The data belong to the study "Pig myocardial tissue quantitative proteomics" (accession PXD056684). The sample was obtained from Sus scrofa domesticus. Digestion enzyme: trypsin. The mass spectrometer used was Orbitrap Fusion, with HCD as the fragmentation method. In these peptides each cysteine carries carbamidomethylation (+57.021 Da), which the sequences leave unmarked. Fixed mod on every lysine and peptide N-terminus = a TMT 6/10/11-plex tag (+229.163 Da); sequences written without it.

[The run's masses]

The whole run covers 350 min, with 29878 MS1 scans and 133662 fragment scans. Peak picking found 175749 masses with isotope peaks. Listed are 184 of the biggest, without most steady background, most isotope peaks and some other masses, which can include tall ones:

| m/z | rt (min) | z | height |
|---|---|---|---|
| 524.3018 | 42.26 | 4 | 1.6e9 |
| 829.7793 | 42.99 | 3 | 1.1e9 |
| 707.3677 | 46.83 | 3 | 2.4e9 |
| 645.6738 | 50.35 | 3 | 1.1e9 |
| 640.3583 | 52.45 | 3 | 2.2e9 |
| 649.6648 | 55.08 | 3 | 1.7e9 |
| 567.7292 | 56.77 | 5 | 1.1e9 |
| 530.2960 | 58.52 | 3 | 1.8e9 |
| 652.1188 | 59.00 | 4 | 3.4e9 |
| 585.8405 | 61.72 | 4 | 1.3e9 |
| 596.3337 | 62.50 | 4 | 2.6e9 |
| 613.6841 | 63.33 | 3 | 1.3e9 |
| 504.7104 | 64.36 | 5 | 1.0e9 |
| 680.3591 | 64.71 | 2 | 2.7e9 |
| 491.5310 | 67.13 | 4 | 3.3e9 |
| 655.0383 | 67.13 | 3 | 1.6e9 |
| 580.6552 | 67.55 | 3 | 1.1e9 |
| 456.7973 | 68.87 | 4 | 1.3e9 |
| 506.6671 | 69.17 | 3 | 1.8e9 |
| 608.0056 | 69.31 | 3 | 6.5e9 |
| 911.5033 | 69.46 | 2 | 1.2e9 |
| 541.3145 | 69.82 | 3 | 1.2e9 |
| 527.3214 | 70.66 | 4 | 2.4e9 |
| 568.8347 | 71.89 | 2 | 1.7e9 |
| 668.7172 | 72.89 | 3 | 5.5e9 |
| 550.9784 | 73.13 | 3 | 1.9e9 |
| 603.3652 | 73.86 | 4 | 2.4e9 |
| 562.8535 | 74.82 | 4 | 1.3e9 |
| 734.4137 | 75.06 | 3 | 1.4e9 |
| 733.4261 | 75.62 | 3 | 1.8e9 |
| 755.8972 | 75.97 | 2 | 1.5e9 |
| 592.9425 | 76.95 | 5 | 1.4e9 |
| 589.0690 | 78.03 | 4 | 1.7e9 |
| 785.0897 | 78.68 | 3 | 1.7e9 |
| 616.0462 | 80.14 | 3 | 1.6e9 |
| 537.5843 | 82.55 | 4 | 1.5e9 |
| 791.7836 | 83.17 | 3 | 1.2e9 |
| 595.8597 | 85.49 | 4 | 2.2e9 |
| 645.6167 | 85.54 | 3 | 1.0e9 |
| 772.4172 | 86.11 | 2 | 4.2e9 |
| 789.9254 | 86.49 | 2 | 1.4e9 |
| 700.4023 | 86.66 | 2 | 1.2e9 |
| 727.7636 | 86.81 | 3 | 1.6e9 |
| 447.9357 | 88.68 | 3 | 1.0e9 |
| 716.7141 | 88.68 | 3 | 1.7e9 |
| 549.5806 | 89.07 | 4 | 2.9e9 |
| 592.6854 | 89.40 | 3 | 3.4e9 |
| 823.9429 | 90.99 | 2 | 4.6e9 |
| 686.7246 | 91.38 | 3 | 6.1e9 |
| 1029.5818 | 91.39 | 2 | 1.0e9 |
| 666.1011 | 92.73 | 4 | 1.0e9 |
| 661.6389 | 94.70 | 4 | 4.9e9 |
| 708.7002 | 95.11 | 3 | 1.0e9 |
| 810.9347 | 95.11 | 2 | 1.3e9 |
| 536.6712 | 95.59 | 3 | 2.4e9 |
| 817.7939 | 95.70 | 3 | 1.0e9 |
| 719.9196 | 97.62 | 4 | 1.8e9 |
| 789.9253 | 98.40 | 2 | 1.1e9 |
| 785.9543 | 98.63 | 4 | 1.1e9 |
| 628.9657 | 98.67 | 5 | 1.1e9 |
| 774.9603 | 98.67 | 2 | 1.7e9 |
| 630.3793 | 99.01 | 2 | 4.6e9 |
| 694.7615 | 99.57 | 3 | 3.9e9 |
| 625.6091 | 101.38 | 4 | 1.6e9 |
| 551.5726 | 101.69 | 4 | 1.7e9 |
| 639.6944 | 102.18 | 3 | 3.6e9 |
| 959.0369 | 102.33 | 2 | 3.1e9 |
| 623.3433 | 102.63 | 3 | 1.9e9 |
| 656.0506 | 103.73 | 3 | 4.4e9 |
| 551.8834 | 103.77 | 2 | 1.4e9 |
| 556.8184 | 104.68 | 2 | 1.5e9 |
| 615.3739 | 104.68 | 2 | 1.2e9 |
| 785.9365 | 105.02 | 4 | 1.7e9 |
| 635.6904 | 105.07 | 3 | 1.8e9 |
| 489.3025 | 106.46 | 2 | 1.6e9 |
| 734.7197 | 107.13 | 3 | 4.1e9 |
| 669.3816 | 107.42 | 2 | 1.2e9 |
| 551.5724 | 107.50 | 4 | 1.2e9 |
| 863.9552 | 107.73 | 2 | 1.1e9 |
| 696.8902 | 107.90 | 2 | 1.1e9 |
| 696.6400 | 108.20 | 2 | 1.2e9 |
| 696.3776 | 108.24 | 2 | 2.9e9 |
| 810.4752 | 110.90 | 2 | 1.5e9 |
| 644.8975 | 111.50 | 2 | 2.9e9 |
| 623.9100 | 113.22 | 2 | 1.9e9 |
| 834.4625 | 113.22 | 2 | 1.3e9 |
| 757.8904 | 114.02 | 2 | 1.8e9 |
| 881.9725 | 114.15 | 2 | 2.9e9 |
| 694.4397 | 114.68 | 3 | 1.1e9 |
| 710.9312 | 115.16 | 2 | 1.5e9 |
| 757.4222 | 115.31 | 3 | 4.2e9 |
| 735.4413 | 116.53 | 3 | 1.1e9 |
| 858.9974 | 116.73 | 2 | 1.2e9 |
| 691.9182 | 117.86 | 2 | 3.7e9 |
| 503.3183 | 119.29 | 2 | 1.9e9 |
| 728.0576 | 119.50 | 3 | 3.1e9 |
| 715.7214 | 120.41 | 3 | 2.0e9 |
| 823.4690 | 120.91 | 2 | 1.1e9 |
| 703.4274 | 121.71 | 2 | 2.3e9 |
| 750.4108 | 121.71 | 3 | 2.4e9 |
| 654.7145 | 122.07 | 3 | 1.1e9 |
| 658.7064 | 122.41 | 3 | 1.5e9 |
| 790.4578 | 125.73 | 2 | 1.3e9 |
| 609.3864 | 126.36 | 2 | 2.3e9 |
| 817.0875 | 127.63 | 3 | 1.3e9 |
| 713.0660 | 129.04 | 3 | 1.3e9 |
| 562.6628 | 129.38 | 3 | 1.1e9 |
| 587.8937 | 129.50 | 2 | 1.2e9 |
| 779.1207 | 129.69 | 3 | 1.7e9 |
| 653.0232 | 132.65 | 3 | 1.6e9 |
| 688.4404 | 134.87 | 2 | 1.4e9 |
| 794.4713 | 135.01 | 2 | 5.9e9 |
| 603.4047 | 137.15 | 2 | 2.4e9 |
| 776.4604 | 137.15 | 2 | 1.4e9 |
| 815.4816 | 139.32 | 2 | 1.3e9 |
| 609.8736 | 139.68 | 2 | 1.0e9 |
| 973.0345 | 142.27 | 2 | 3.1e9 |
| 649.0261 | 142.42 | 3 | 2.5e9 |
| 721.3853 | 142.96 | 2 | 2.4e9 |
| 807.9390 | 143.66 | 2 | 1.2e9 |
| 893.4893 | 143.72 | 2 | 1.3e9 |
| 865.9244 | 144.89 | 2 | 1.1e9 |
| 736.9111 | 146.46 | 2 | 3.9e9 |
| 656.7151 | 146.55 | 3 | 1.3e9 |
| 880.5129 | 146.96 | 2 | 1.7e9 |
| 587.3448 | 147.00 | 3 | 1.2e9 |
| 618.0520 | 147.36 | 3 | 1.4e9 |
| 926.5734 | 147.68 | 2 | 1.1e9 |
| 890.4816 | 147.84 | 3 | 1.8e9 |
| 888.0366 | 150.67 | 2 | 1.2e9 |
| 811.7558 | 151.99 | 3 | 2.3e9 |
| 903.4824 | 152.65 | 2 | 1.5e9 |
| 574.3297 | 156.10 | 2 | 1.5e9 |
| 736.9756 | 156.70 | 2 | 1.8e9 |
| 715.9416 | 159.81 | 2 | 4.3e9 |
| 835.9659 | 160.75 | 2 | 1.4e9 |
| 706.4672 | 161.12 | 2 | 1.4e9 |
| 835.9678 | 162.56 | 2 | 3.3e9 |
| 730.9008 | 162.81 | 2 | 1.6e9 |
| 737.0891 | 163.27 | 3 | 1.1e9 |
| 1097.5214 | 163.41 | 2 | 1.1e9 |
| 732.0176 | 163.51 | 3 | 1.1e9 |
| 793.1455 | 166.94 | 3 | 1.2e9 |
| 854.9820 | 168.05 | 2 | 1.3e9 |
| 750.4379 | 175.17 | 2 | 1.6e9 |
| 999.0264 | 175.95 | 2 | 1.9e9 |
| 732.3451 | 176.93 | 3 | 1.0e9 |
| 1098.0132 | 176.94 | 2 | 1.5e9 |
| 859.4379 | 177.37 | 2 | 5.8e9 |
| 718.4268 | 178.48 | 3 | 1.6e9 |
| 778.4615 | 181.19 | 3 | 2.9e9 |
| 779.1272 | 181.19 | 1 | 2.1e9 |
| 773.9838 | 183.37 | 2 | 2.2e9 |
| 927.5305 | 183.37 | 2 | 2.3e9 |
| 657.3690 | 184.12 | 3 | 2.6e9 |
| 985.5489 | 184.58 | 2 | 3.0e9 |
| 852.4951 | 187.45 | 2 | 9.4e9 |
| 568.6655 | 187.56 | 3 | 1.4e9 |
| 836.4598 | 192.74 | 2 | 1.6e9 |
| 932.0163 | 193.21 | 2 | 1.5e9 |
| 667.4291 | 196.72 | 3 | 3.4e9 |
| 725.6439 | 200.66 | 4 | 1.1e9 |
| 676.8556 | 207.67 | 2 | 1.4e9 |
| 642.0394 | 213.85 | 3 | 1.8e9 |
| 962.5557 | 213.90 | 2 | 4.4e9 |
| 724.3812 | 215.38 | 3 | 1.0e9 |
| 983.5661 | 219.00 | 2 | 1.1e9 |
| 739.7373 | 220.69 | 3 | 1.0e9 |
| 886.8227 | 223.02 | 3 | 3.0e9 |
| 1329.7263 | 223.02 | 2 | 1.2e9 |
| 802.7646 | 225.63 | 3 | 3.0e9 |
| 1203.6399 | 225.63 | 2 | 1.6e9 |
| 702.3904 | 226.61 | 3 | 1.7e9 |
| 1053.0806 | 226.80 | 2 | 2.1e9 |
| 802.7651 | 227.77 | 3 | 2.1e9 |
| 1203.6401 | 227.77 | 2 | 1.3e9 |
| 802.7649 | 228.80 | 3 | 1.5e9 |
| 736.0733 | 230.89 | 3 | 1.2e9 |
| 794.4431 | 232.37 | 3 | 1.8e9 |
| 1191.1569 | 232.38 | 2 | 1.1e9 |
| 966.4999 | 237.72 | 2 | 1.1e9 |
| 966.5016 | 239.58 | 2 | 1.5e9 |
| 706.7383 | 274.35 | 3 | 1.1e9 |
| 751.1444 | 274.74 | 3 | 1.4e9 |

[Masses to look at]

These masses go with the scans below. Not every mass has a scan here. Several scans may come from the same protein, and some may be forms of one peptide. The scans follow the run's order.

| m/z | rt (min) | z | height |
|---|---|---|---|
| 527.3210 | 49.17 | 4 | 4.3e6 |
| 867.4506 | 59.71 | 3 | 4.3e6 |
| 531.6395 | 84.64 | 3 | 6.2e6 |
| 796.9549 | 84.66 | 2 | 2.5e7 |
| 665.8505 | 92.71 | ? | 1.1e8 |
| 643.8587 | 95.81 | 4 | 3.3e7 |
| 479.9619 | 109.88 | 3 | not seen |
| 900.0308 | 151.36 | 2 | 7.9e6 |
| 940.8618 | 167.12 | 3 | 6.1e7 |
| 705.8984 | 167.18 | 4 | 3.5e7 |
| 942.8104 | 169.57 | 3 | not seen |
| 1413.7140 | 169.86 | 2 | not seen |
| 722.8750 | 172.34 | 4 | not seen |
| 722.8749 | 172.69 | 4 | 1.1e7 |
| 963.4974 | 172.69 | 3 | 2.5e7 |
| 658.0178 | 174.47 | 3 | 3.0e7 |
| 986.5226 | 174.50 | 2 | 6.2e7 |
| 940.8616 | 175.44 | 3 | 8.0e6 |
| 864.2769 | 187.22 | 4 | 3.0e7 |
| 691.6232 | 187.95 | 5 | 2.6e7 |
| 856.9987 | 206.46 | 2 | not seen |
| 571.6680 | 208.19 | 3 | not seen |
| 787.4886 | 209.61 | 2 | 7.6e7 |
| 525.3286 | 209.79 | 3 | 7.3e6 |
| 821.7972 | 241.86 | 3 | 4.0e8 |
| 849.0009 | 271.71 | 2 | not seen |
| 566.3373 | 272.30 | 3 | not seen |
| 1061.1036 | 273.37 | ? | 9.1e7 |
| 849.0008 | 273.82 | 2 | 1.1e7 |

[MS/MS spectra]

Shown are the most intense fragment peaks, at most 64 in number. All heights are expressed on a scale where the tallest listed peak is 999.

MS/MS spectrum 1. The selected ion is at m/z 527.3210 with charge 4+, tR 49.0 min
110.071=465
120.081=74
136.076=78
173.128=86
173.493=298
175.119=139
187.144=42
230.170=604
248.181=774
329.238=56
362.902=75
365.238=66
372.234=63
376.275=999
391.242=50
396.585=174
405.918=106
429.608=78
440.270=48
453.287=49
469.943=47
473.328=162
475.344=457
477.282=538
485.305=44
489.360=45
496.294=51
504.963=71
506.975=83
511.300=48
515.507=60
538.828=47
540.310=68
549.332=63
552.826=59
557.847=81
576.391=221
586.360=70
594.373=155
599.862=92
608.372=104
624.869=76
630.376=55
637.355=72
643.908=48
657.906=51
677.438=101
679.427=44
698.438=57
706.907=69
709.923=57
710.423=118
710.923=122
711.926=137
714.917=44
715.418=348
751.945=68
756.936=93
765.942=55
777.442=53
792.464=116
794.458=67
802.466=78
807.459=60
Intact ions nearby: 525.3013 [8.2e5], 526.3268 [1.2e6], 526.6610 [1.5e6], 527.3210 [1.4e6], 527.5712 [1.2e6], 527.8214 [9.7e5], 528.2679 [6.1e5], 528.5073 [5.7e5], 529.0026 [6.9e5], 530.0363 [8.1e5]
Identified fragments: y1 +K (376.275) | y2 +V (475.344) | y3 +T (576.391) | y4 +T (677.438) | y5 +D (792.464) | b5^2 (557.847) | b5^3 (372.234) | b6^2 +T (608.372) | b6^3 (405.918) | b7^2 +V (657.906) | b8^2 +D (715.418) | b8^3 (477.282) | b9^2 +T (765.942) | b4-NH3^2 (485.305) | b5-NH3^2 (549.332) | b6-NH3^2 (599.862) | b8-NH3^2 (706.907) | b9-H2O^2 (756.936) | b10-H2O^2 (807.459) | whole tag (230.170)
Top hit: RKGWQTVDTTVK
P(correct): 99%
Close rivals: none found
From: Titin (A0A8D1CN76)

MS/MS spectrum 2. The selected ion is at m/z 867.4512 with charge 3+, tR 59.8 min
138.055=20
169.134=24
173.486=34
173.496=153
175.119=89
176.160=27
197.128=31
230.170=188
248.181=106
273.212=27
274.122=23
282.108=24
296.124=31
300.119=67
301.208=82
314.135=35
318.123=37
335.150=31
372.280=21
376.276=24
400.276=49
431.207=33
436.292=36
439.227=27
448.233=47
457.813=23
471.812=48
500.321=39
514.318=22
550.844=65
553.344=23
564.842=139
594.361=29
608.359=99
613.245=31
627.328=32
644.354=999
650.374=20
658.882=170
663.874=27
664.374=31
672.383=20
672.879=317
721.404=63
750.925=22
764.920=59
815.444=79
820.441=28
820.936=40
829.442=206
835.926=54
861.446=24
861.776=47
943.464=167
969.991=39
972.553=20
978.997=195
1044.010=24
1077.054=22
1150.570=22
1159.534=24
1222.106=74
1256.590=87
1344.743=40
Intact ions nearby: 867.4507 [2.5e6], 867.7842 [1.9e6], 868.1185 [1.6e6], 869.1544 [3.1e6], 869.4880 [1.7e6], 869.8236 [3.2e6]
Identified fragments: y1 +R (175.119) | y2 +C (335.150) | y3 +L (448.233) | y5 +PV (644.354) | y8 +PSD (943.464) | y10 +SE (1159.534) | y11 +P (1256.590) | y17^2 (1044.010) | y19^2 +VN (1150.570) | b1 +A (301.208) | b2 +V (400.276) | b3 +N (514.318) | b4^2 +K (436.292) | b5^2 +A (471.812) | b6^2 +G (500.321) | b7^2 +E (564.842) | b8^2 +S (608.359) | b9 +E (1344.743) | b9^2 (672.879) | b10^2 +P (721.404) | b11^2 +S (764.920) | b12^2 +E (829.442) | b15^2 +PSD (978.997) | b17^2 +PV (1077.054) | y2-NH3 (318.123) | y3-NH3 (431.207) | y5-NH3 (627.328) | b9-H2O^2 (663.874) | b12-H2O^2 (820.441) | b12-NH3^2 (820.936) | b15-H2O^2 (969.991) | a1 (273.212) | a2 (372.280) | precursor-H2O^3 (861.446) | precursor-NH3^3 (861.776) | internal-PV-CO (169.134) | internal-PV (197.128) | internal-LC (274.122) | internal-PSD-H2O (282.108) | internal-SEP-H2O (296.124) | internal-PSD (300.119) | internal-SEP (314.135) | internal-PSEPSD (613.245) | whole tag (230.170) | b9-H2O^2 M+1 (664.374)
Top hit: AVNKAGESEPSEPSDPVLCR
P(correct): 99%
Close rivals: none found
From: Titin (A0A8D1CN76)

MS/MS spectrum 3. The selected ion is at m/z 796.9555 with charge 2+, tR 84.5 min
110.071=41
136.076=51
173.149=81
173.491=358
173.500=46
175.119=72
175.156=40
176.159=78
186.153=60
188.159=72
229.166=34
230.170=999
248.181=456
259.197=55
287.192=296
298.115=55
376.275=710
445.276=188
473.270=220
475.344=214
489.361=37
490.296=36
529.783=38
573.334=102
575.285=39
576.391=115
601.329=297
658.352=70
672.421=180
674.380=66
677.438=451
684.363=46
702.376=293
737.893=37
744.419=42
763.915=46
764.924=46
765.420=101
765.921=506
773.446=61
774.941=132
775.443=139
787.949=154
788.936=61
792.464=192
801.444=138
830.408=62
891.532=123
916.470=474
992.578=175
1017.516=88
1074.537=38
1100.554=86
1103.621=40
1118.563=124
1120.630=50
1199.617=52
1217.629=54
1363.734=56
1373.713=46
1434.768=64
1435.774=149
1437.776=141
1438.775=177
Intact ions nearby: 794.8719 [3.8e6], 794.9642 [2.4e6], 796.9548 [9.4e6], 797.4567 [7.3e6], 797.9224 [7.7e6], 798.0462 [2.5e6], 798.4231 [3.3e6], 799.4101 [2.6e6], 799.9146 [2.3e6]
Relative to scan 1, the neutral mass is about 513.36 Da lighter. The peaks in common include that scan's y1, y2, y3, y4 and y5.
Identified fragments: y1 +K (376.275) | y2 +V (475.344) | y3 +T (576.391) | y4 +T (677.438) | y5 +D (792.464) | y6 +V (891.532) | y7 +T (992.578) | y8 +Q (1120.630) | b1 +G (287.192) | b2 +W (473.270) | b3 +Q (601.329) | b4 +T (702.376) | b5 +V (801.444) | b6 +D (916.470) | b7 +T (1017.516) | b8 +T (1118.563) | b9 +V (1217.629) | y5-NH3 (775.443) | y8-NH3 (1103.621) | b4-H2O (684.363) | b8-H2O (1100.554) | b9-H2O (1199.617) | a1 (259.197) | a2 (445.276) | a3 (573.334) | a4 (674.380) | a5 (773.446) | precursor-H2O^2 (787.949) | whole tag (230.170)
Top hit: GWQTVDTTVK
P(correct): 99%
Close rivals: none found
From: Titin (A0A8D1CN76)

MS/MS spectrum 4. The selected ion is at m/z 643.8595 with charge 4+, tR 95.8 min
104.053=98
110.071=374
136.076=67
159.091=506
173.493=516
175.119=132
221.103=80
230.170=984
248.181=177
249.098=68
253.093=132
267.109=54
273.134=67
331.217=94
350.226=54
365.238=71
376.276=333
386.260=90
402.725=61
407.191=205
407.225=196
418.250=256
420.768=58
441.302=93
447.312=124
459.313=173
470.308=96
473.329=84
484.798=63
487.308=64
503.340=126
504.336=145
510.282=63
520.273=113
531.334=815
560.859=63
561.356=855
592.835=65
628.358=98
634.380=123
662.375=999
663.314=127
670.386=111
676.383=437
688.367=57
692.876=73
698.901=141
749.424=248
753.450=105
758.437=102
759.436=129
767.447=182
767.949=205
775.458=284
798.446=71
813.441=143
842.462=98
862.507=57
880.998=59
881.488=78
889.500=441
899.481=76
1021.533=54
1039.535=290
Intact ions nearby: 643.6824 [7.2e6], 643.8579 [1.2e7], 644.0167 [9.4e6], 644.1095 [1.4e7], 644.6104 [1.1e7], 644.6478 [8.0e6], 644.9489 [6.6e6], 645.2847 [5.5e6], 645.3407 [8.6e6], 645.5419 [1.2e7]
Identified fragments: y1 +K (376.276) | y2 +A (447.312) | y3 +G (504.336) | y4 +G (561.356) | y5 +D (676.383) | y6 +H (813.441) | y6^2 (407.225) | y8 +PE (1039.535) | y8^2 (520.273) | y9^2 +K (698.901) | y10^2 +T (749.424) | y11^2 +W (842.462) | y12^2 +N (899.481) | b1 +T (331.217) | b2 +S (418.250) | b3 +L (531.334) | b4 +M (662.375) | b5 +L (775.458) | b6 +N (889.500) | b9^2 +WTK (767.447) | y3-NH3 (487.308) | b9-H2O^2 (758.437) | a3 (503.340) | a4 (634.380) | internal-EH-H2O (249.098) | internal-HD (253.093) | internal-EH (267.109) | internal-TK-H2O (441.302) | internal-TK (459.313) | internal-NWTK (759.436) | immonium M (104.053) | immonium H (110.071) | immonium W (159.091) | whole tag (230.170) | b9^2 M+1 (767.949)
Top hit: TSLMLNWTKPEHDGGAK
P(correct): 99%
Close rivals: none found
From: Titin (A0A8D1CN76)

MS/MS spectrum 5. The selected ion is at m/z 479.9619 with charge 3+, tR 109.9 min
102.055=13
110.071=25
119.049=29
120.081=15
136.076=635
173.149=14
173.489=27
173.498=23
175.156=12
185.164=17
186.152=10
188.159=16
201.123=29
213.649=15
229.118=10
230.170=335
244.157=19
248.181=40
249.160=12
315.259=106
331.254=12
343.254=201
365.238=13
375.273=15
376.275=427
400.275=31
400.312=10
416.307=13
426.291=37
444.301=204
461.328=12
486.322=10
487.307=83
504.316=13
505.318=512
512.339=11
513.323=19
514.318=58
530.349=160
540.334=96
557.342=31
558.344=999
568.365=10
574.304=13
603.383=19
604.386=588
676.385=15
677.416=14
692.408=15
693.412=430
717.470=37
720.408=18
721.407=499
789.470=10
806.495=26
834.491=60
Identified fragments: y1 +K (376.275) | y2 +E (505.318) | y3 +V (604.386) | y4 +I (717.470) | b1 +I (343.254) | b2 +T (444.301) | b3 +N (558.344) | b4 +Y (721.407) | b5 +I (834.491) | y2-H2O (487.307) | y2-H2O^2 (244.157) | b2-H2O (426.291) | b3-H2O (540.334) | a1 (315.259) | a2 (416.307) | a3 (530.349) | a4 (693.412) | a5 (806.495) | internal-VE-CO (201.123) | internal-VE (229.118) | immonium E (102.055) | immonium Y (136.076) | whole tag (230.170)
Top hit: ITNYIVEK
P(correct): 99%
Close rivals: none found
From: Titin (A0A8D1CN76)

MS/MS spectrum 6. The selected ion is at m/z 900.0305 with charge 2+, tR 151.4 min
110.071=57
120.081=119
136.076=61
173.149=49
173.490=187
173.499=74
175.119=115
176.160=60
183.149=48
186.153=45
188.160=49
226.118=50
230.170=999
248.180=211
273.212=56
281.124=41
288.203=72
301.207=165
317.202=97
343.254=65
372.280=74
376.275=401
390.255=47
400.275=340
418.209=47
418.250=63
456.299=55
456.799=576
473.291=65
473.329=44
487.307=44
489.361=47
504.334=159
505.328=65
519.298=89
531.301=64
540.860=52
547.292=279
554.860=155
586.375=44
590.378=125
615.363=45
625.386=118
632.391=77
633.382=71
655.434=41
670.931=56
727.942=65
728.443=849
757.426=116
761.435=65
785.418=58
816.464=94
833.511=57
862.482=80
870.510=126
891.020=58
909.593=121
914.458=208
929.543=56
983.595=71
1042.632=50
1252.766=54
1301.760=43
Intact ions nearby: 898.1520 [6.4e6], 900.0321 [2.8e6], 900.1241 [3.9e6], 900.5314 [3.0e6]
Identified fragments: y5 (816.464) | y6 +I (929.543) | y7 +L (1042.632) | y9 +PI (1252.766) | b1 +S (317.202) | b2 +T (418.250) | b3 +E (547.292) | b5 +PI (757.426) | b6 +L (870.510) | b7 +I (983.595) | b8^2 +K (670.931) | b9^2 +D (728.443) | b11^2 +PI (833.511) | a2 (390.255) | a3 (519.298) | precursor-H2O^2 (891.020) | internal-IKD (586.375) | internal-PILIKD (909.593) | whole tag (230.170)
Top hit: STEPILIKDPID
P(correct): 99%
Close rivals: none found
From: Titin (A0A8D1CN76)

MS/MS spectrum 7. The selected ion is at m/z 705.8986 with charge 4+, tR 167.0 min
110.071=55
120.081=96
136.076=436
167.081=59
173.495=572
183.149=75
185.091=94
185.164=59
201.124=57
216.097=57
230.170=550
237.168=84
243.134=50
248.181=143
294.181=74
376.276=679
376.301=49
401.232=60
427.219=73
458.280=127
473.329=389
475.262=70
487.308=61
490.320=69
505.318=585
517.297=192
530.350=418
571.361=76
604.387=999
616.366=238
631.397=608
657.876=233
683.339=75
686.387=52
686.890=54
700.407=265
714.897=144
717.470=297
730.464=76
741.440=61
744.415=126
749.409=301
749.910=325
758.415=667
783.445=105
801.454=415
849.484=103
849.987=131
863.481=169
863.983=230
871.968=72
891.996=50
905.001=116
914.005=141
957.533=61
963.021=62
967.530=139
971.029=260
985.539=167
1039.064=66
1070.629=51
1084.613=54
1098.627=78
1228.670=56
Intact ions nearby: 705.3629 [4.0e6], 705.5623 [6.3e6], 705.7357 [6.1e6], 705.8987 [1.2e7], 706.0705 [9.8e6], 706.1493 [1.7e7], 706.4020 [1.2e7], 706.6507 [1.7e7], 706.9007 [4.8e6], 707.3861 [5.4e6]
Relative to scan 5, this peptide measures about 1382.70 Da heavier. The peaks in common include scan 5's y1, y2, y3 and y4.
Identified fragments: y1 +K (376.276) | y2 +E (505.318) | y3 +V (604.387) | y4 +I (717.470) | b2 +WT (517.297) | b3 +V (616.366) | b7^2 (657.876) | b8^2 +G (686.387) | b9^2 +G (714.897) | b10^2 +S (758.415) | b12^2 +PI (863.481) | b13^2 +T (914.005) | b14^2 +N (971.029) | y2-H2O (487.308) | y3-NH3^2 (294.181) | b10-H2O^2 (749.409) | b13-H2O^2 (905.001) | internal-SP-H2O (167.081) | internal-SP (185.091) | internal-TV (201.124) | internal-TN (216.097) | internal-TVPE (427.219) | immonium Y (136.076) | whole tag (230.170) | b8^2 M+1 (686.890) | b10-H2O^2 M+1 (749.910) | b12^2 M+1 (863.983)
Top hit: WTVPEKDGGSPITNYIVEK
P(correct): 99%
Close rivals: none found
From: Titin (A0A8D1CN76)
Further peaks fit a co-eluting peptide: LDIETPSLEGTVTGPK [z=3] - b2 (458.280) | y2 (473.329) | y3 (530.350) | b3 (571.361) | y4 (631.397) | b4 (700.407) | y5 (730.464) | b5 (801.454) | b7 (985.539) | b8 (1098.627)

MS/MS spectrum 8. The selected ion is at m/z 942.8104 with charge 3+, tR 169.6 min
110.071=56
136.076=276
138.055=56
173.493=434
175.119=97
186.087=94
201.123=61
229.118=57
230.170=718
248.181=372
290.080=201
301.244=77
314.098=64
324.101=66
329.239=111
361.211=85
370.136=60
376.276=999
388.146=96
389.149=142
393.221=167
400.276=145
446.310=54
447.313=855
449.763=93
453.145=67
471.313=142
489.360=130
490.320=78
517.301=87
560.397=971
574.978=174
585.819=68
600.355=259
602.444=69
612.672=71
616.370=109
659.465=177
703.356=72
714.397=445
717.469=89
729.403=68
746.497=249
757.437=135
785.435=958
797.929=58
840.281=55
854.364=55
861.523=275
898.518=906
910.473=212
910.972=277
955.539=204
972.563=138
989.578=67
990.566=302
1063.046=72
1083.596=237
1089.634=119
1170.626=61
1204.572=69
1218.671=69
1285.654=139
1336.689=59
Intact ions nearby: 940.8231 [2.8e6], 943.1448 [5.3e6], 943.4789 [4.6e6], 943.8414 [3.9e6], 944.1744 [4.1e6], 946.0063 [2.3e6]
Identified fragments: y1 +K (376.276) | y2 +A (447.313) | y3 +L (560.397) | y4 +V (659.465) | y5 +S (746.497) | y6 +D (861.523) | y7 +E (990.566) | y8 +V (1089.634) | y9 +E (1218.671) | b1 +V (329.239) | b2 +A (400.276) | b3 +A (471.313) | b4 +E (600.355) | b5 +N (714.397) | b6 +A (785.435) | b7 +I (898.518) | b8 +G (955.539) | b9 +Q (1083.596) | b10 +S (1170.626) | b11 +D (1285.654) | y7-H2O (972.563) | a1 (301.244) | a6 (757.437) | internal-NA (186.087) | internal-EV-CO (201.123) | internal-EV (229.118) | internal-CE (290.080) | internal-YC (324.101) | internal-GQSD (388.146) | internal-CEV (389.149) | internal-YCE (453.145) | immonium Y (136.076) | whole tag (230.170)
Top hit: VAAENAIGQSDYCEVEDSVLAK
P(correct): 99%
Close rivals: none found
From: Titin (A0A8D1CN76)

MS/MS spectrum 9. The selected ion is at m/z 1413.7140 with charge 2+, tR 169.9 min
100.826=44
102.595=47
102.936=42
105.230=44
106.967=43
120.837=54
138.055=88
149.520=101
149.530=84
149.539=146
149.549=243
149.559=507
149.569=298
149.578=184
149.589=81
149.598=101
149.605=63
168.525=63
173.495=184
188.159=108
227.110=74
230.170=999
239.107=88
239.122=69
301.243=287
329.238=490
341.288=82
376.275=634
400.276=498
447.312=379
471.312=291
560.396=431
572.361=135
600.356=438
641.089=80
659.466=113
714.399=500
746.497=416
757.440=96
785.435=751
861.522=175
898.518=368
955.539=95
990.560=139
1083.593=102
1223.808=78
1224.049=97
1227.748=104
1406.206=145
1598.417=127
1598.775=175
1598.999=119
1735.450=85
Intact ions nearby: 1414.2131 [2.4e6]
Same neutral mass as scan 8, in a different charge state and at about the same time. Shared peaks include scan 8's b9, y1, y2, y3, y4, y5, y6 and y7.
Identified fragments: y1 +K (376.275) | y2 +A (447.312) | y3 +L (560.396) | y4 +V (659.466) | y5 +S (746.497) | y6 +D (861.522) | y7 +E (990.560) | b1 +V (329.238) | b2 +A (400.276) | b3 +A (471.312) | b4 +E (600.356) | b5 +N (714.399) | b6 +A (785.435) | b7 +I (898.518) | b8 +G (955.539) | b9 +Q (1083.593) | a1 (301.243) | a4 (572.361) | a6 (757.440) | whole tag (230.170)
Top hit: VAAENAIGQSDYCEVEDSVLAK
P(correct): 99%
Close rivals: none found
From: Titin (A0A8D1CN76)

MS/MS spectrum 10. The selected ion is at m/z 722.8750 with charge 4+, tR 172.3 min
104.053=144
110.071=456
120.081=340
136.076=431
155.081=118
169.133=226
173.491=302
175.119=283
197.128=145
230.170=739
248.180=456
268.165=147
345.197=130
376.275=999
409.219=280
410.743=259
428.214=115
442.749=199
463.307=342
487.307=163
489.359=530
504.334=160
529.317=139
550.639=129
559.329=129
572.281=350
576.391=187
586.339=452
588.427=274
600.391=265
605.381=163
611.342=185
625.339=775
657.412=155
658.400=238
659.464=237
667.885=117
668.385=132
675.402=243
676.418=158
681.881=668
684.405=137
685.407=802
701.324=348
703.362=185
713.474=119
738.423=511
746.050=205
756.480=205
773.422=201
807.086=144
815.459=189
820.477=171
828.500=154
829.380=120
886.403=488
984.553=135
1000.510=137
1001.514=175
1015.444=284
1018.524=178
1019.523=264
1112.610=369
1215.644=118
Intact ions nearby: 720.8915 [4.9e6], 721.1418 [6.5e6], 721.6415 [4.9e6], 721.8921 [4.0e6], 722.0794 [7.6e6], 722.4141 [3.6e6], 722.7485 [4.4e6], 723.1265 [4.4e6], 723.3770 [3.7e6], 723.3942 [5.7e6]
Identified fragments: y1 +R (175.119) | y3 +SF (409.219) | y4 +Y (572.281) | y5 +E (701.324) | y6 +Q (829.380) | y7 +G (886.403) | y8 +E (1015.444) | b3 +VAE (529.317) | b4 +G (586.339) | b5 +V (685.407) | b8 +PTT (984.553) | b9 +Q (1112.610) | b10^2 +H (625.339) | b11^2 +L (681.881) | b12^2 +L (738.423) | b14^2 +PG (815.459) | a5 (657.412) | internal-PG (155.081) | internal-VP-CO (169.133) | internal-VP (197.128) | internal-LPG (268.165) | internal-PTTQ (428.214) | immonium M (104.053) | immonium H (110.071) | immonium F (120.081) | immonium Y (136.076) | whole tag (230.170)
Top hit: VAEGVPTTQHLLPGLMEGQEYSFR
P(correct): 99%
Close rivals: none found
From: Titin (A0A8D1CN76)

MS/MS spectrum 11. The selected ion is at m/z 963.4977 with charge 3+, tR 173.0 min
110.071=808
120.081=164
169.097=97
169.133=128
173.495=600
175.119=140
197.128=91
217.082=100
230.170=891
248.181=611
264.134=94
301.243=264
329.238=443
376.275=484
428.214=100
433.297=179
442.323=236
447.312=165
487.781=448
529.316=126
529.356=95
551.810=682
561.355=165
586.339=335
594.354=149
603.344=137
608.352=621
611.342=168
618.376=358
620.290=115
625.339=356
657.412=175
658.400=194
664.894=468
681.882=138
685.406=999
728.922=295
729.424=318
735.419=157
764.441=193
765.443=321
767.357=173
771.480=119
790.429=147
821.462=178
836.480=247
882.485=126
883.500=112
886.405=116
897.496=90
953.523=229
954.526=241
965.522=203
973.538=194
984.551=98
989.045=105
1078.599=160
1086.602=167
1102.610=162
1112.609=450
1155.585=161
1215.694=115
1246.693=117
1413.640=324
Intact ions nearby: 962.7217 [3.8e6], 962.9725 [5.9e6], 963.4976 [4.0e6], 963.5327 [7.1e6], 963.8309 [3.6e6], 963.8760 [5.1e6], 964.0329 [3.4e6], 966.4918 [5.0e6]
Same neutral mass as scan 10, in a different charge state. The peaks in common include that scan's b4, b5, b8, b9, b10^2, b11^2, y1 and y7.
Identified fragments: y1 +R (175.119) | y7 (886.405) | y12 (1413.640) | b1 +V (329.238) | b3 +AE (529.316) | b4 +G (586.339) | b5 +V (685.406) | b7 +PT (883.500) | b8 +T (984.551) | b9 +Q (1112.609) | b10^2 +H (625.339) | b11^2 +L (681.882) | b6-H2O (764.441) | b12-H2O^2 (729.424) | a1 (301.243) | a5 (657.412) | internal-PTTQ (428.214) | immonium H (110.071) | immonium F (120.081) | whole tag (230.170)
Top hit: VAEGVPTTQHLLPGLMEGQEYSFR
P(correct): 99%
Close rivals: none found
From: Titin (A0A8D1CN76)

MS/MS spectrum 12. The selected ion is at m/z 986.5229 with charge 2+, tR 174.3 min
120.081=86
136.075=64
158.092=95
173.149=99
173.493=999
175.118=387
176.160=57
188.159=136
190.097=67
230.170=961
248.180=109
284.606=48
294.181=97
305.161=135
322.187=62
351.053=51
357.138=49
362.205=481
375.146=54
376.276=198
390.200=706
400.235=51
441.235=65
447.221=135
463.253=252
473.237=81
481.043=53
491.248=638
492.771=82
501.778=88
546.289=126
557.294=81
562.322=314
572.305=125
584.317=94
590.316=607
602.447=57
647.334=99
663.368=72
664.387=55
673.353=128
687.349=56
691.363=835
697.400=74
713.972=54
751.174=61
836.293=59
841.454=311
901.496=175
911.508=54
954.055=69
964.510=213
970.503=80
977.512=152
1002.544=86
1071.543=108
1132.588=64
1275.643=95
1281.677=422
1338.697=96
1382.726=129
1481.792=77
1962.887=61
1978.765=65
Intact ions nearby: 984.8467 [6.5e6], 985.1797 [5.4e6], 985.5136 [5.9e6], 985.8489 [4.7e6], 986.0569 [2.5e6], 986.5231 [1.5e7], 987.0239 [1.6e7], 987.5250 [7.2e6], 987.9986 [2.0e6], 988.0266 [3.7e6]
Identified fragments: y1 +R (175.118) | y2 +F (322.187) | y4 +YV (584.317) | y5 +L (697.400) | y7 +GS (841.454) | y8 +E (970.503) | y9 +T (1071.543) | y11 +PL (1281.677) | y12 +T (1382.726) | y13 +V (1481.792) | b1 +C (390.200) | b2 +T (491.248) | b3 +V (590.316) | b4 +T (691.363) | b6 +PL (901.496) | b7 +T (1002.544) | b10 +EGS (1275.643) | y1-NH3 (158.092) | y2-NH3 (305.161) | b2-H2O (473.237) | b3-H2O (572.305) | b4-H2O (673.353) | a1 (362.205) | a2 (463.253) | a3 (562.322) | a4 (663.368) | precursor-H2O^2 (977.512) | internal-PLTE (441.235) | immonium F (120.081) | immonium Y (136.075) | whole tag (230.170)
Top hit: CTVTPLTEGSLYVFR
P(correct): 99%
Close rivals: none found
From: Titin (A0A8D1CN76)

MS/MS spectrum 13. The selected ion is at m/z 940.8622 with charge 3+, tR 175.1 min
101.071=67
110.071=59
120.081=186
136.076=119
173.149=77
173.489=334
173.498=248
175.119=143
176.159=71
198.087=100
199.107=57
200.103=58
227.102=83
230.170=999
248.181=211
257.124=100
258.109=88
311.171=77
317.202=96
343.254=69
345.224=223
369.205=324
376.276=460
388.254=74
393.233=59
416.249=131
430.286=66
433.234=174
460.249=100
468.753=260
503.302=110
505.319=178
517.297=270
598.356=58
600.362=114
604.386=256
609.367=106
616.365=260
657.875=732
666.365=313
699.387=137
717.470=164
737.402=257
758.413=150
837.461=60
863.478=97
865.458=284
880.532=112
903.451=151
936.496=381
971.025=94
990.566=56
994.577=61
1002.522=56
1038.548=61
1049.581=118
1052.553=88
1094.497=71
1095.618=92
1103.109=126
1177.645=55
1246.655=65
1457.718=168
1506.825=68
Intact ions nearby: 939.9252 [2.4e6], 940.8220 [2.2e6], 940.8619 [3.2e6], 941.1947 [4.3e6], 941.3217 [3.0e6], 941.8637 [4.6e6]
The same neutral mass as scan 7, in a different charge state, but 8 min later. Recurring here: scan 7's b7^2, b10^2, b12^2, b14^2, y1, y2, y3 and y4.
Identified fragments: y1 +K (376.276) | y2 +E (505.319) | y3 +V (604.386) | y4 +I (717.470) | y5 +Y (880.532) | y6 +N (994.577) | y7 +T (1095.618) | y12 (1506.825) | y16^2 (1103.109) | b1 +W (416.249) | b2 +T (517.297) | b3 +V (616.365) | b6^2 +PEK (600.362) | b7^2 +D (657.875) | b10^2 +GGS (758.413) | b12^2 +PI (863.478) | b14^2 +TN (971.025) | b15^2 +Y (1052.553) | b3-H2O (598.356) | a1 (388.254) | internal-PEKD (699.387) | immonium Y (136.076) | whole tag (230.170)
Top hit: WTVPEKDGGSPITNYIVEK
P(correct): 99%
Close rivals: none found
From: Titin (A0A8D1CN76)

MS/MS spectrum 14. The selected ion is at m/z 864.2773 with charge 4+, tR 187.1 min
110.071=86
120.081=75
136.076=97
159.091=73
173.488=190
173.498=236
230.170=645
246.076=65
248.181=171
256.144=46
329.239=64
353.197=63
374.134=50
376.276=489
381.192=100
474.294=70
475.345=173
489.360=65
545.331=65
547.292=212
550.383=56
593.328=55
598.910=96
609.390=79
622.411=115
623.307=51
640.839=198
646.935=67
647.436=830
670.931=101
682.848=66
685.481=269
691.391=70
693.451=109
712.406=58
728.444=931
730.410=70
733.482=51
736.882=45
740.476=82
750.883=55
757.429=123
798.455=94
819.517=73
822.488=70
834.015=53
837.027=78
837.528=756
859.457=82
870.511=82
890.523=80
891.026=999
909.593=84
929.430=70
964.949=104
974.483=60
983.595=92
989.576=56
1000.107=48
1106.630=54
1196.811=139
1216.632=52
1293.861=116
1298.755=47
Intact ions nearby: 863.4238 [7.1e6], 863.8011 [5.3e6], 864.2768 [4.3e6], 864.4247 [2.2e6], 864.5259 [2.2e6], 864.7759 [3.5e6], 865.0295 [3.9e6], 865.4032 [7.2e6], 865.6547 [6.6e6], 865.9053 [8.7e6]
Compared with scan 6, this peptide measures about 1655.03 Da heavier. Recurring here: scan 6's b3, b5, b6, b7, b8^2 and b9^2.
Identified fragments: y1 +K (376.276) | y2 +V (475.345) | y4 +PI (685.481) | y6^2 +GK (550.383) | y7 +P (1196.811) | y7^2 (598.910) | y8 +P (1293.861) | y8^2 (647.436) | y9^2 +W (740.476) | y11^2 +PP (837.528) | y14^2 +PID (1000.107) | b3 +STE (547.292) | b5 +PI (757.429) | b6 +L (870.511) | b7 +I (983.595) | b8^2 +K (670.931) | b9^2 +D (728.444) | b12^2 +PID (891.026) | internal-PPW (381.192) | internal-PPGK (609.390) | internal-PILIKD (909.593) | immonium W (159.091) | whole tag (230.170)
Top hit: STEPILIKDPIDPPWPPGKPIVK
P(correct): 99%
Close rivals: none found
From: Titin (A0A8D1CN76)

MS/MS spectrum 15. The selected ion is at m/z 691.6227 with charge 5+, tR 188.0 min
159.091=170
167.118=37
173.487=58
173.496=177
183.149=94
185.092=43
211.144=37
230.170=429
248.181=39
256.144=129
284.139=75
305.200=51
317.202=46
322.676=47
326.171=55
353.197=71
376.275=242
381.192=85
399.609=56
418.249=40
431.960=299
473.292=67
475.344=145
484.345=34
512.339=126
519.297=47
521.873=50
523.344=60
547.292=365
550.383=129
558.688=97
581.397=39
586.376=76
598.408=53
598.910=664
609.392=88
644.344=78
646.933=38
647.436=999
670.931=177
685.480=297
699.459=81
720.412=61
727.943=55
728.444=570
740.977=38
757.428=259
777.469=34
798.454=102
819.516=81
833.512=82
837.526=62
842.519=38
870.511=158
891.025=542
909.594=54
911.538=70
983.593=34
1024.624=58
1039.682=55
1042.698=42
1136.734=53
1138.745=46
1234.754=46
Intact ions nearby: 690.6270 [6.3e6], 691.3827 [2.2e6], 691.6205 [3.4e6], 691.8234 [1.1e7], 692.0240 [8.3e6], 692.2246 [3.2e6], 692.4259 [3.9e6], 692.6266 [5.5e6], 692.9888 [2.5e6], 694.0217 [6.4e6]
The same neutral mass as scan 14, at another charge. Shared peaks include that scan's b12^2, y1, y2, y4, y6^2, y7^2, y8^2 and y11^2.
Identified fragments: y1 +K (376.275) | y2 +V (475.344) | y4 +PI (685.480) | y5^2 +K (521.873) | y6^2 +G (550.383) | y7^2 +P (598.910) | y7^3 (399.609) | y8^2 +P (647.436) | y8^3 (431.960) | y11^2 +PPW (837.526) | y11^3 (558.688) | b1 +S (317.202) | b2 +T (418.249) | b3 +E (547.292) | b4 +P (644.344) | b5 +I (757.428) | b6 +L (870.511) | b7 +I (983.593) | b8^2 +K (670.931) | b9^2 +D (728.444) | b11^2 +PI (833.512) | b12^2 +D (891.025) | a3 (519.297) | a6 (842.519) | internal-PI-CO (183.149) | internal-PI (211.144) | internal-PW-CO (256.144) | internal-PW (284.139) | internal-DPI (326.171) | internal-PPW (381.192) | internal-KD (473.292) | internal-PGK (512.339) | internal-IKD (586.376) | internal-PPGK (609.392) | internal-LIKD (699.459) | internal-PILIKD (909.594) | immonium W (159.091) | whole tag (230.170)
Top hit: STEPILIKDPIDPPWPPGKPIVK
P(correct): 99%
Close rivals: none found
From: Titin (A0A8D1CN76)

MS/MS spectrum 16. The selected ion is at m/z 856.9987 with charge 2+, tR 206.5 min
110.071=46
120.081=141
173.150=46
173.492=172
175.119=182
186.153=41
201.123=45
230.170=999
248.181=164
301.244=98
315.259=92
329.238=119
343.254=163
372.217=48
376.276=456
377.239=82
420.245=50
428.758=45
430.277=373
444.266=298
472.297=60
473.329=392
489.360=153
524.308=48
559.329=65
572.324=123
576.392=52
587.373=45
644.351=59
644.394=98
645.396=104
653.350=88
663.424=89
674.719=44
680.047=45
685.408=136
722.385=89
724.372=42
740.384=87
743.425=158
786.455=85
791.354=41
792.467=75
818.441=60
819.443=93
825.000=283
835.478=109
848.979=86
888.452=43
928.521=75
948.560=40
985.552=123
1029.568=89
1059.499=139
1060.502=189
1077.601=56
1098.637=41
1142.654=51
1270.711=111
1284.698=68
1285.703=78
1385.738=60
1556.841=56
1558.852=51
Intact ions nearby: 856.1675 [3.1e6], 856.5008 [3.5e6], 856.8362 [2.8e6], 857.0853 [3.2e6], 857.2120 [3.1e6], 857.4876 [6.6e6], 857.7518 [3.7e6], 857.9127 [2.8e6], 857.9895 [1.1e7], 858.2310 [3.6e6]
Identified fragments: y1 +K (376.276) | y2 +L (489.360) | b1 +I (343.254) | b2 +E (472.297) | b3 +S (559.329) | b4 +Y (722.385) | b5 +I (835.478) | b6 +I (948.560) | b7 +E (1077.601) | a1 (315.259) | precursor-CH4SO^2 (825.000) | whole tag (230.170)
Top hit: IESYIIEM[Oxidation]LK
P(correct): 99%
Close rivals: none found
From: Titin (A0A8D1CN76)
Further peaks fit a co-eluting peptide: VDQLTAQLADLAAR [z=2] - y1 (175.119) | y4 (430.277) | b2 (444.266) | b3 (572.324) | b4 (685.408) | b5 (786.455) | y9 (928.521) | b7 (985.552) | y10 (1029.568) | b8 (1098.637) | y11 (1142.654) | y12 (1270.711) | b10 (1284.698) | y13 (1385.738)

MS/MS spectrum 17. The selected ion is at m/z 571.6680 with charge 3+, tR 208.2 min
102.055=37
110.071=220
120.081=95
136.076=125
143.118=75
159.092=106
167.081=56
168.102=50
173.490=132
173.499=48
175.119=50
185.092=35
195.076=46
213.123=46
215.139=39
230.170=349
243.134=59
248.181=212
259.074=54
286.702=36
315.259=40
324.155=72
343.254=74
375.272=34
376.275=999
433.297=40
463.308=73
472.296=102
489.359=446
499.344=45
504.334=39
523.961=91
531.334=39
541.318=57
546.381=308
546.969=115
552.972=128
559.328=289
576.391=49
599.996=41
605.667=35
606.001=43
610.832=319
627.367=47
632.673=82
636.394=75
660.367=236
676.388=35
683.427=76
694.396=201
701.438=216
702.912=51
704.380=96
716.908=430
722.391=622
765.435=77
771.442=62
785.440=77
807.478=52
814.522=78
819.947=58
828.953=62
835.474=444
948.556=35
The same neutral mass as scan 16, at another charge, but 2 min later. Recurring here: that scan's b1, b2, b3, b4, b5, b6, y1 and y2.
Identified fragments: y1 +K (376.275) | y2 +L (489.359) | y3 +M[Oxidation] (636.394) | y4 +E (765.435) | b1 +I (343.254) | b2 +E (472.296) | b3 +S (559.328) | b4 +Y (722.391) | b5 +I (835.474) | b6 +I (948.556) | y4-CH4SO (701.438) | y5-CH4SO (814.522) | b3-H2O (541.318) | b4-H2O (704.380) | a1 (315.259) | a3 (531.334) | a4 (694.396) | a5 (807.478) | internal-IE-CO (215.139) | internal-IE (243.134) | immonium E (102.055) | immonium Y (136.076) | whole tag (230.170)
Top hit: IESYIIEM[Oxidation]LK
P(correct): 99%
Close rivals: none found
From: Titin (A0A8D1CN76)

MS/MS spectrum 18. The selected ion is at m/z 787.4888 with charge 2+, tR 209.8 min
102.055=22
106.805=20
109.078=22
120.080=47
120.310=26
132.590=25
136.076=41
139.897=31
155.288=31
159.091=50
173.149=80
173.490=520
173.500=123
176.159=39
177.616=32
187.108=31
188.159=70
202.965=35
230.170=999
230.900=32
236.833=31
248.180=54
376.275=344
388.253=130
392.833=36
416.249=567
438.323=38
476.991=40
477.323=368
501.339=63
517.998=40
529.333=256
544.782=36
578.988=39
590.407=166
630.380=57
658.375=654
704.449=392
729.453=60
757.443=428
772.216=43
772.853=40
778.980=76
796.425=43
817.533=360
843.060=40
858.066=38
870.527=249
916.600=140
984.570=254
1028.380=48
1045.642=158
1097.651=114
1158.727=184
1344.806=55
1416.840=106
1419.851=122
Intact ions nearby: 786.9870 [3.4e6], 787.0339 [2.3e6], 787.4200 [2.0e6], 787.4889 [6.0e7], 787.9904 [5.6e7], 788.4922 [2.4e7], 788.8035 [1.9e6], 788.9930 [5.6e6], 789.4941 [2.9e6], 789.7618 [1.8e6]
Identified fragments: y1 +K (376.275) | y2 +T (477.323) | y3 +I (590.407) | y4 +N (704.449) | y5 +I (817.533) | y6 +V (916.600) | y7 +E (1045.642) | y8 +L (1158.727) | b1 +W (416.249) | b2 +L (529.333) | b3 +E (658.375) | b4 +V (757.443) | b5 +I (870.527) | b6 +N (984.570) | b7 +I (1097.651) | a1 (388.253) | a2 (501.339) | a3 (630.380) | a4 (729.453) | precursor-NH3^2 (778.980) | immonium E (102.055) | immonium W (159.091) | whole tag (230.170)
Top hit: WLEVINITK
P(correct): 99%
Close rivals: none found
From: Titin (A0A8D1CN76)

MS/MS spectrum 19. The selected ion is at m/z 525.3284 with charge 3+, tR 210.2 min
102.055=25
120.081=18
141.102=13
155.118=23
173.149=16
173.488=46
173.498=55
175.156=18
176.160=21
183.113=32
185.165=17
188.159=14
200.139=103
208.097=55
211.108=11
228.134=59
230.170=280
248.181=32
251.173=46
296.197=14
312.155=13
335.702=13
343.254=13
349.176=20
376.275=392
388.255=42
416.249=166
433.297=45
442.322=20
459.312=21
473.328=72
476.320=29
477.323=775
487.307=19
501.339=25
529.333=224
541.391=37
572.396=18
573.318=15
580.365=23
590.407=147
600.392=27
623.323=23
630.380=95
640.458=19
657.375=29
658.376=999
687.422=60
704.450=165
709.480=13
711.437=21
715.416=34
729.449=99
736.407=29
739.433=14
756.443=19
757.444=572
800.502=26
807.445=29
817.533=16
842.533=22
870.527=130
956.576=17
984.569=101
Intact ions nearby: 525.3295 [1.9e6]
The same neutral mass as scan 18, at another charge and at about the same time. The peaks in common include scan 18's b4, b5, b6, y1, y2, y3, y4 and y5.
Identified fragments: y1 +K (376.275) | y2 +T (477.323) | y3 +I (590.407) | y4 +N (704.450) | y5 +I (817.533) | b1 +W (416.249) | b2 +L (529.333) | b3 +E (658.376) | b4 +V (757.444) | b5 +I (870.527) | b6 +N (984.569) | y2-H2O (459.312) | y3-H2O (572.396) | y4-NH3 (687.422) | y5-NH3 (800.502) | b4-H2O (739.433) | a1 (388.255) | a2 (501.339) | a3 (630.380) | a4 (729.449) | a5 (842.533) | a6 (956.576) | internal-IN-CO (200.139) | internal-IN (228.134) | immonium E (102.055) | whole tag (230.170)
Top hit: WLEVINITK
P(correct): 99%
Close rivals: none found
From: Titin (A0A8D1CN76)

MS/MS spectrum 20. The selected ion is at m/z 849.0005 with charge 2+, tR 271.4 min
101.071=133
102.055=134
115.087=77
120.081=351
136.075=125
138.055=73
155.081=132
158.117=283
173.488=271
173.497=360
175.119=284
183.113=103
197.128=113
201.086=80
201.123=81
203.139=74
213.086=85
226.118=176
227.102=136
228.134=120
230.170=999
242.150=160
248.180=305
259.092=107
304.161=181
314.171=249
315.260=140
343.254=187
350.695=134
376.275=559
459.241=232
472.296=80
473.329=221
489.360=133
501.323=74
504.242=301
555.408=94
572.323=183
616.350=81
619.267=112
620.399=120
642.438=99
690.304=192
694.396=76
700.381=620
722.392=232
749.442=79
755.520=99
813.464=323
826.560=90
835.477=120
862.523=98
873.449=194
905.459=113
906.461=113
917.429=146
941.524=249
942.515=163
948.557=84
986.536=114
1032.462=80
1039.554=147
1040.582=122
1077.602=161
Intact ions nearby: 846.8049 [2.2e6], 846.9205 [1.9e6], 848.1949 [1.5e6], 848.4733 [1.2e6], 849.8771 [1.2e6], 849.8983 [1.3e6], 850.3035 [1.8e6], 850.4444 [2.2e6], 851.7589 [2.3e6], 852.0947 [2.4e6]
Against scan 17, the neutral mass is about 16.00 Da lighter. The peaks in common include scan 17's b1, b2, b4, b5, b6, y1 and y2. Moved by the same mass: that scan's y3 to 620.399, y4 to 749.442.
Identified fragments: y1 +K (376.275) | y2 +L (489.360) | y3 +M (620.399) | y4 +E (749.442) | y5 +I (862.523) | b1 +I (343.254) | b2 +E (472.296) | b4 +SY (722.392) | b5 +I (835.477) | b6 +I (948.557) | b7 +E (1077.602) | a1 (315.260) | a4 (694.396) | immonium E (102.055) | immonium Y (136.075) | whole tag (230.170)
Top hit: IESYIIEMLK
P(correct): 99%
Close rivals: none found
From: Titin (A0A8D1CN76)

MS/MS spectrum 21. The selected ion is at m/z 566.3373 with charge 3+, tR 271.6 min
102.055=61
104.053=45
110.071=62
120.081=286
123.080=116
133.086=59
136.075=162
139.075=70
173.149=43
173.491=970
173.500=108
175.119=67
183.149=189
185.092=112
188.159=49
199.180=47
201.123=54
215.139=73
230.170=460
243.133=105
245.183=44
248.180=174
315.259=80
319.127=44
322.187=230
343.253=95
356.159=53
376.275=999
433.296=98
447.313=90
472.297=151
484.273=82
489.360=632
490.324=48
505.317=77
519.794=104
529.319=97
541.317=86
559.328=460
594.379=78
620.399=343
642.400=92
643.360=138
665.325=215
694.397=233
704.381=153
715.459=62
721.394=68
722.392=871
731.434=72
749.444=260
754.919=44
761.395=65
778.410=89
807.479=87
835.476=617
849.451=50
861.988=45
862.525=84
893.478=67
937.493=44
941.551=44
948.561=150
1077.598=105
The same neutral mass as scan 20, in a different charge state and at about the same time. The peaks in common include that scan's b5, b6, b7, y1, y2, y3, y4 and y5.
Identified fragments: y1 +K (376.275) | y2 +L (489.360) | y2^2 (245.183) | y3 +M (620.399) | y4 +E (749.444) | y5 +I (862.525) | b1 +I (343.253) | b2 +E (472.297) | b3 +S (559.328) | b4 +Y (722.392) | b5 +I (835.476) | b6 +I (948.561) | b7 +E (1077.598) | y4-H2O (731.434) | b3-H2O (541.317) | b4-H2O (704.381) | a1 (315.259) | a4 (694.397) | a5 (807.479) | internal-IE-CO (215.139) | internal-IE (243.133) | immonium E (102.055) | immonium M (104.053) | immonium Y (136.075) | whole tag (230.170)
Top hit: IESYIIEMLK
P(correct): 99%
Close rivals: none found
From: Titin (A0A8D1CN76)

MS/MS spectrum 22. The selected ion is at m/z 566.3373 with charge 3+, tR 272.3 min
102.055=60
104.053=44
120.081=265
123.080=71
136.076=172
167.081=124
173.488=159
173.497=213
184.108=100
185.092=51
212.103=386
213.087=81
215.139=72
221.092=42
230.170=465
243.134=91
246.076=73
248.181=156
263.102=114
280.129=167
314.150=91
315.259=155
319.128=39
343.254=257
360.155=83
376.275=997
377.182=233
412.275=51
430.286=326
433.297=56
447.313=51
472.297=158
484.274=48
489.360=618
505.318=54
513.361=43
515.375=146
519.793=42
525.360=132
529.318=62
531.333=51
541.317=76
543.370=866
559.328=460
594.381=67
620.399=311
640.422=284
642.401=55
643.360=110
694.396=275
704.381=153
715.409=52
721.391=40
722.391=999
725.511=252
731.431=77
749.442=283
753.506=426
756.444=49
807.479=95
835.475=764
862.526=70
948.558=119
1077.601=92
The same precursor as scan 21. Shared peaks include scan 21's b5, b6, b7, y1, y2, y3, y4 and y5.
Identified fragments: y1 +K (376.275) | y2 +L (489.360) | y3 +M (620.399) | y4 +E (749.442) | y5 +I (862.526) | b1 +I (343.254) | b2 +E (472.297) | b3 +S (559.328) | b4 +Y (722.391) | b5 +I (835.475) | b6 +I (948.558) | b7 +E (1077.601) | y4-H2O (731.431) | b3-H2O (541.317) | b4-H2O (704.381) | a1 (315.259) | a3 (531.333) | a4 (694.396) | a5 (807.479) | internal-IE-CO (215.139) | internal-IE (243.134) | immonium E (102.055) | immonium M (104.053) | immonium Y (136.076) | whole tag (230.170)
Top hit: IESYIIEMLK
P(correct): 99%
Close rivals: none found
From: Titin (A0A8D1CN76)

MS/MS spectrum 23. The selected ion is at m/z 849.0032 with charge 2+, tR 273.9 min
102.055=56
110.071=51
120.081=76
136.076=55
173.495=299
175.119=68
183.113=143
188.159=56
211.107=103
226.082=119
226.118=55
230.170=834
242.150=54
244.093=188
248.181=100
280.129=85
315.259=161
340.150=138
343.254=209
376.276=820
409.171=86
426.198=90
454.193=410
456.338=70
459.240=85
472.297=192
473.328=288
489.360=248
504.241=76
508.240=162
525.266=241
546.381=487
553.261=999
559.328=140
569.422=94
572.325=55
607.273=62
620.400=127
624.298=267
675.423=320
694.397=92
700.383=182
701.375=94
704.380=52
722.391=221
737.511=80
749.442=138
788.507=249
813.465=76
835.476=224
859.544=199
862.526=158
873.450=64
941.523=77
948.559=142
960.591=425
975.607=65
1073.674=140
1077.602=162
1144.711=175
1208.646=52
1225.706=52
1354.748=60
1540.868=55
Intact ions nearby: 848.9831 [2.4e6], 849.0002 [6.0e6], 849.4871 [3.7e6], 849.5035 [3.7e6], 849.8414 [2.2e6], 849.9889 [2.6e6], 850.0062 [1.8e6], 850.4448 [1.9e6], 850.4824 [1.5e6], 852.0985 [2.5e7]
The same neutral mass as scan 21, at another charge, but 2 min later. Shared peaks include that scan's b5, b6, b7, y1, y2, y3, y4 and y5.
Identified fragments: y1 +K (376.276) | y2 +L (489.360) | y3 +M (620.400) | y4 +E (749.442) | y5 +I (862.526) | y6 +I (975.607) | y8 +SY (1225.706) | y9 +E (1354.748) | b1 +I (343.254) | b2 +E (472.297) | b3 +S (559.328) | b4 +Y (722.391) | b5 +I (835.476) | b6 +I (948.559) | b7 +E (1077.602) | b8 +M (1208.646) | b4-H2O (704.380) | a1 (315.259) | a4 (694.397) | immonium E (102.055) | immonium Y (136.076) | whole tag (230.170)
Top hit: IESYIIEMLK
P(correct): 99%
Close rivals: none found
From: Titin (A0A8D1CN76)

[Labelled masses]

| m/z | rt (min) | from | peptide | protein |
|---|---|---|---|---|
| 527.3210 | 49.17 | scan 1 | RKGWQTVDTTVK | Titin (A0A8D1CN76) |
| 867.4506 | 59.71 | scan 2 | AVNKAGESEPSEPSDPVLCR | Titin (A0A8D1CN76) |
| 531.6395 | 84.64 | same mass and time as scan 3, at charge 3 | GWQTVDTTVK | Titin (A0A8D1CN76) |
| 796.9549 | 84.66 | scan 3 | GWQTVDTTVK | Titin (A0A8D1CN76) |
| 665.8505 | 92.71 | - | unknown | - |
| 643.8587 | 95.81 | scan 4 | TSLMLNWTKPEHDGGAK | Titin (A0A8D1CN76) |
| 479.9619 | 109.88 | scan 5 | ITNYIVEK | Titin (A0A8D1CN76) |
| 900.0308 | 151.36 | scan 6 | STEPILIKDPID | Titin (A0A8D1CN76) |
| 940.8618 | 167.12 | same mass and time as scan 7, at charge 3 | WTVPEKDGGSPITNYIVEK | Titin (A0A8D1CN76) |
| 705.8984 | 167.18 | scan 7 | WTVPEKDGGSPITNYIVEK | Titin (A0A8D1CN76) |
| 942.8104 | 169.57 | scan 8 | VAAENAIGQSDYCEVEDSVLAK | Titin (A0A8D1CN76) |
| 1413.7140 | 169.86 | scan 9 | VAAENAIGQSDYCEVEDSVLAK | Titin (A0A8D1CN76) |
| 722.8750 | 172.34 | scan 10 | VAEGVPTTQHLLPGLMEGQEYSFR | Titin (A0A8D1CN76) |
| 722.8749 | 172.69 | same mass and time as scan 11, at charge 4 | VAEGVPTTQHLLPGLMEGQEYSFR | Titin (A0A8D1CN76) |
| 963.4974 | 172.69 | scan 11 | VAEGVPTTQHLLPGLMEGQEYSFR | Titin (A0A8D1CN76) |
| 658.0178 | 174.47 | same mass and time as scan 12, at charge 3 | CTVTPLTEGSLYVFR | Titin (A0A8D1CN76) |
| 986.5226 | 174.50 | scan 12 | CTVTPLTEGSLYVFR | Titin (A0A8D1CN76) |
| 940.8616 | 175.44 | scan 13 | WTVPEKDGGSPITNYIVEK | Titin (A0A8D1CN76) |
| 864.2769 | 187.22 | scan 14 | STEPILIKDPIDPPWPPGKPIVK | Titin (A0A8D1CN76) |
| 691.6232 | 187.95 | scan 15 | STEPILIKDPIDPPWPPGKPIVK | Titin (A0A8D1CN76) |
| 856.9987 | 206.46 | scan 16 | IESYIIEM[Oxidation]LK | Titin (A0A8D1CN76) |
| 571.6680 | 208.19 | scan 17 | IESYIIEM[Oxidation]LK | Titin (A0A8D1CN76) |
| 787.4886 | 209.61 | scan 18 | WLEVINITK | Titin (A0A8D1CN76) |
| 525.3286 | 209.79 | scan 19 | WLEVINITK | Titin (A0A8D1CN76) |
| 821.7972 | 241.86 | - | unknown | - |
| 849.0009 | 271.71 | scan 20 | IESYIIEMLK | Titin (A0A8D1CN76) |
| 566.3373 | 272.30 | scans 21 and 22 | IESYIIEMLK | Titin (A0A8D1CN76) |
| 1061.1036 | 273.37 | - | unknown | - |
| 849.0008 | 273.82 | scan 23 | IESYIIEMLK | Titin (A0A8D1CN76) |

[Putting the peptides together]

- Scans 1, 2, 3, 4, 5, 6, 7, 8, 9, 10, 11, 12, 13, 14, 15, 16, 17, 18, 19, 20, 21, 22 and 23: 13 peptides of Titin (A0A8D1CN76). These scans cover residues 7568-7590, 7595-7621, 7630-7653, 7656-7675, 7686-7694, 7701-7719, 7724-7735 and 7739-7775 of its 27023 residues.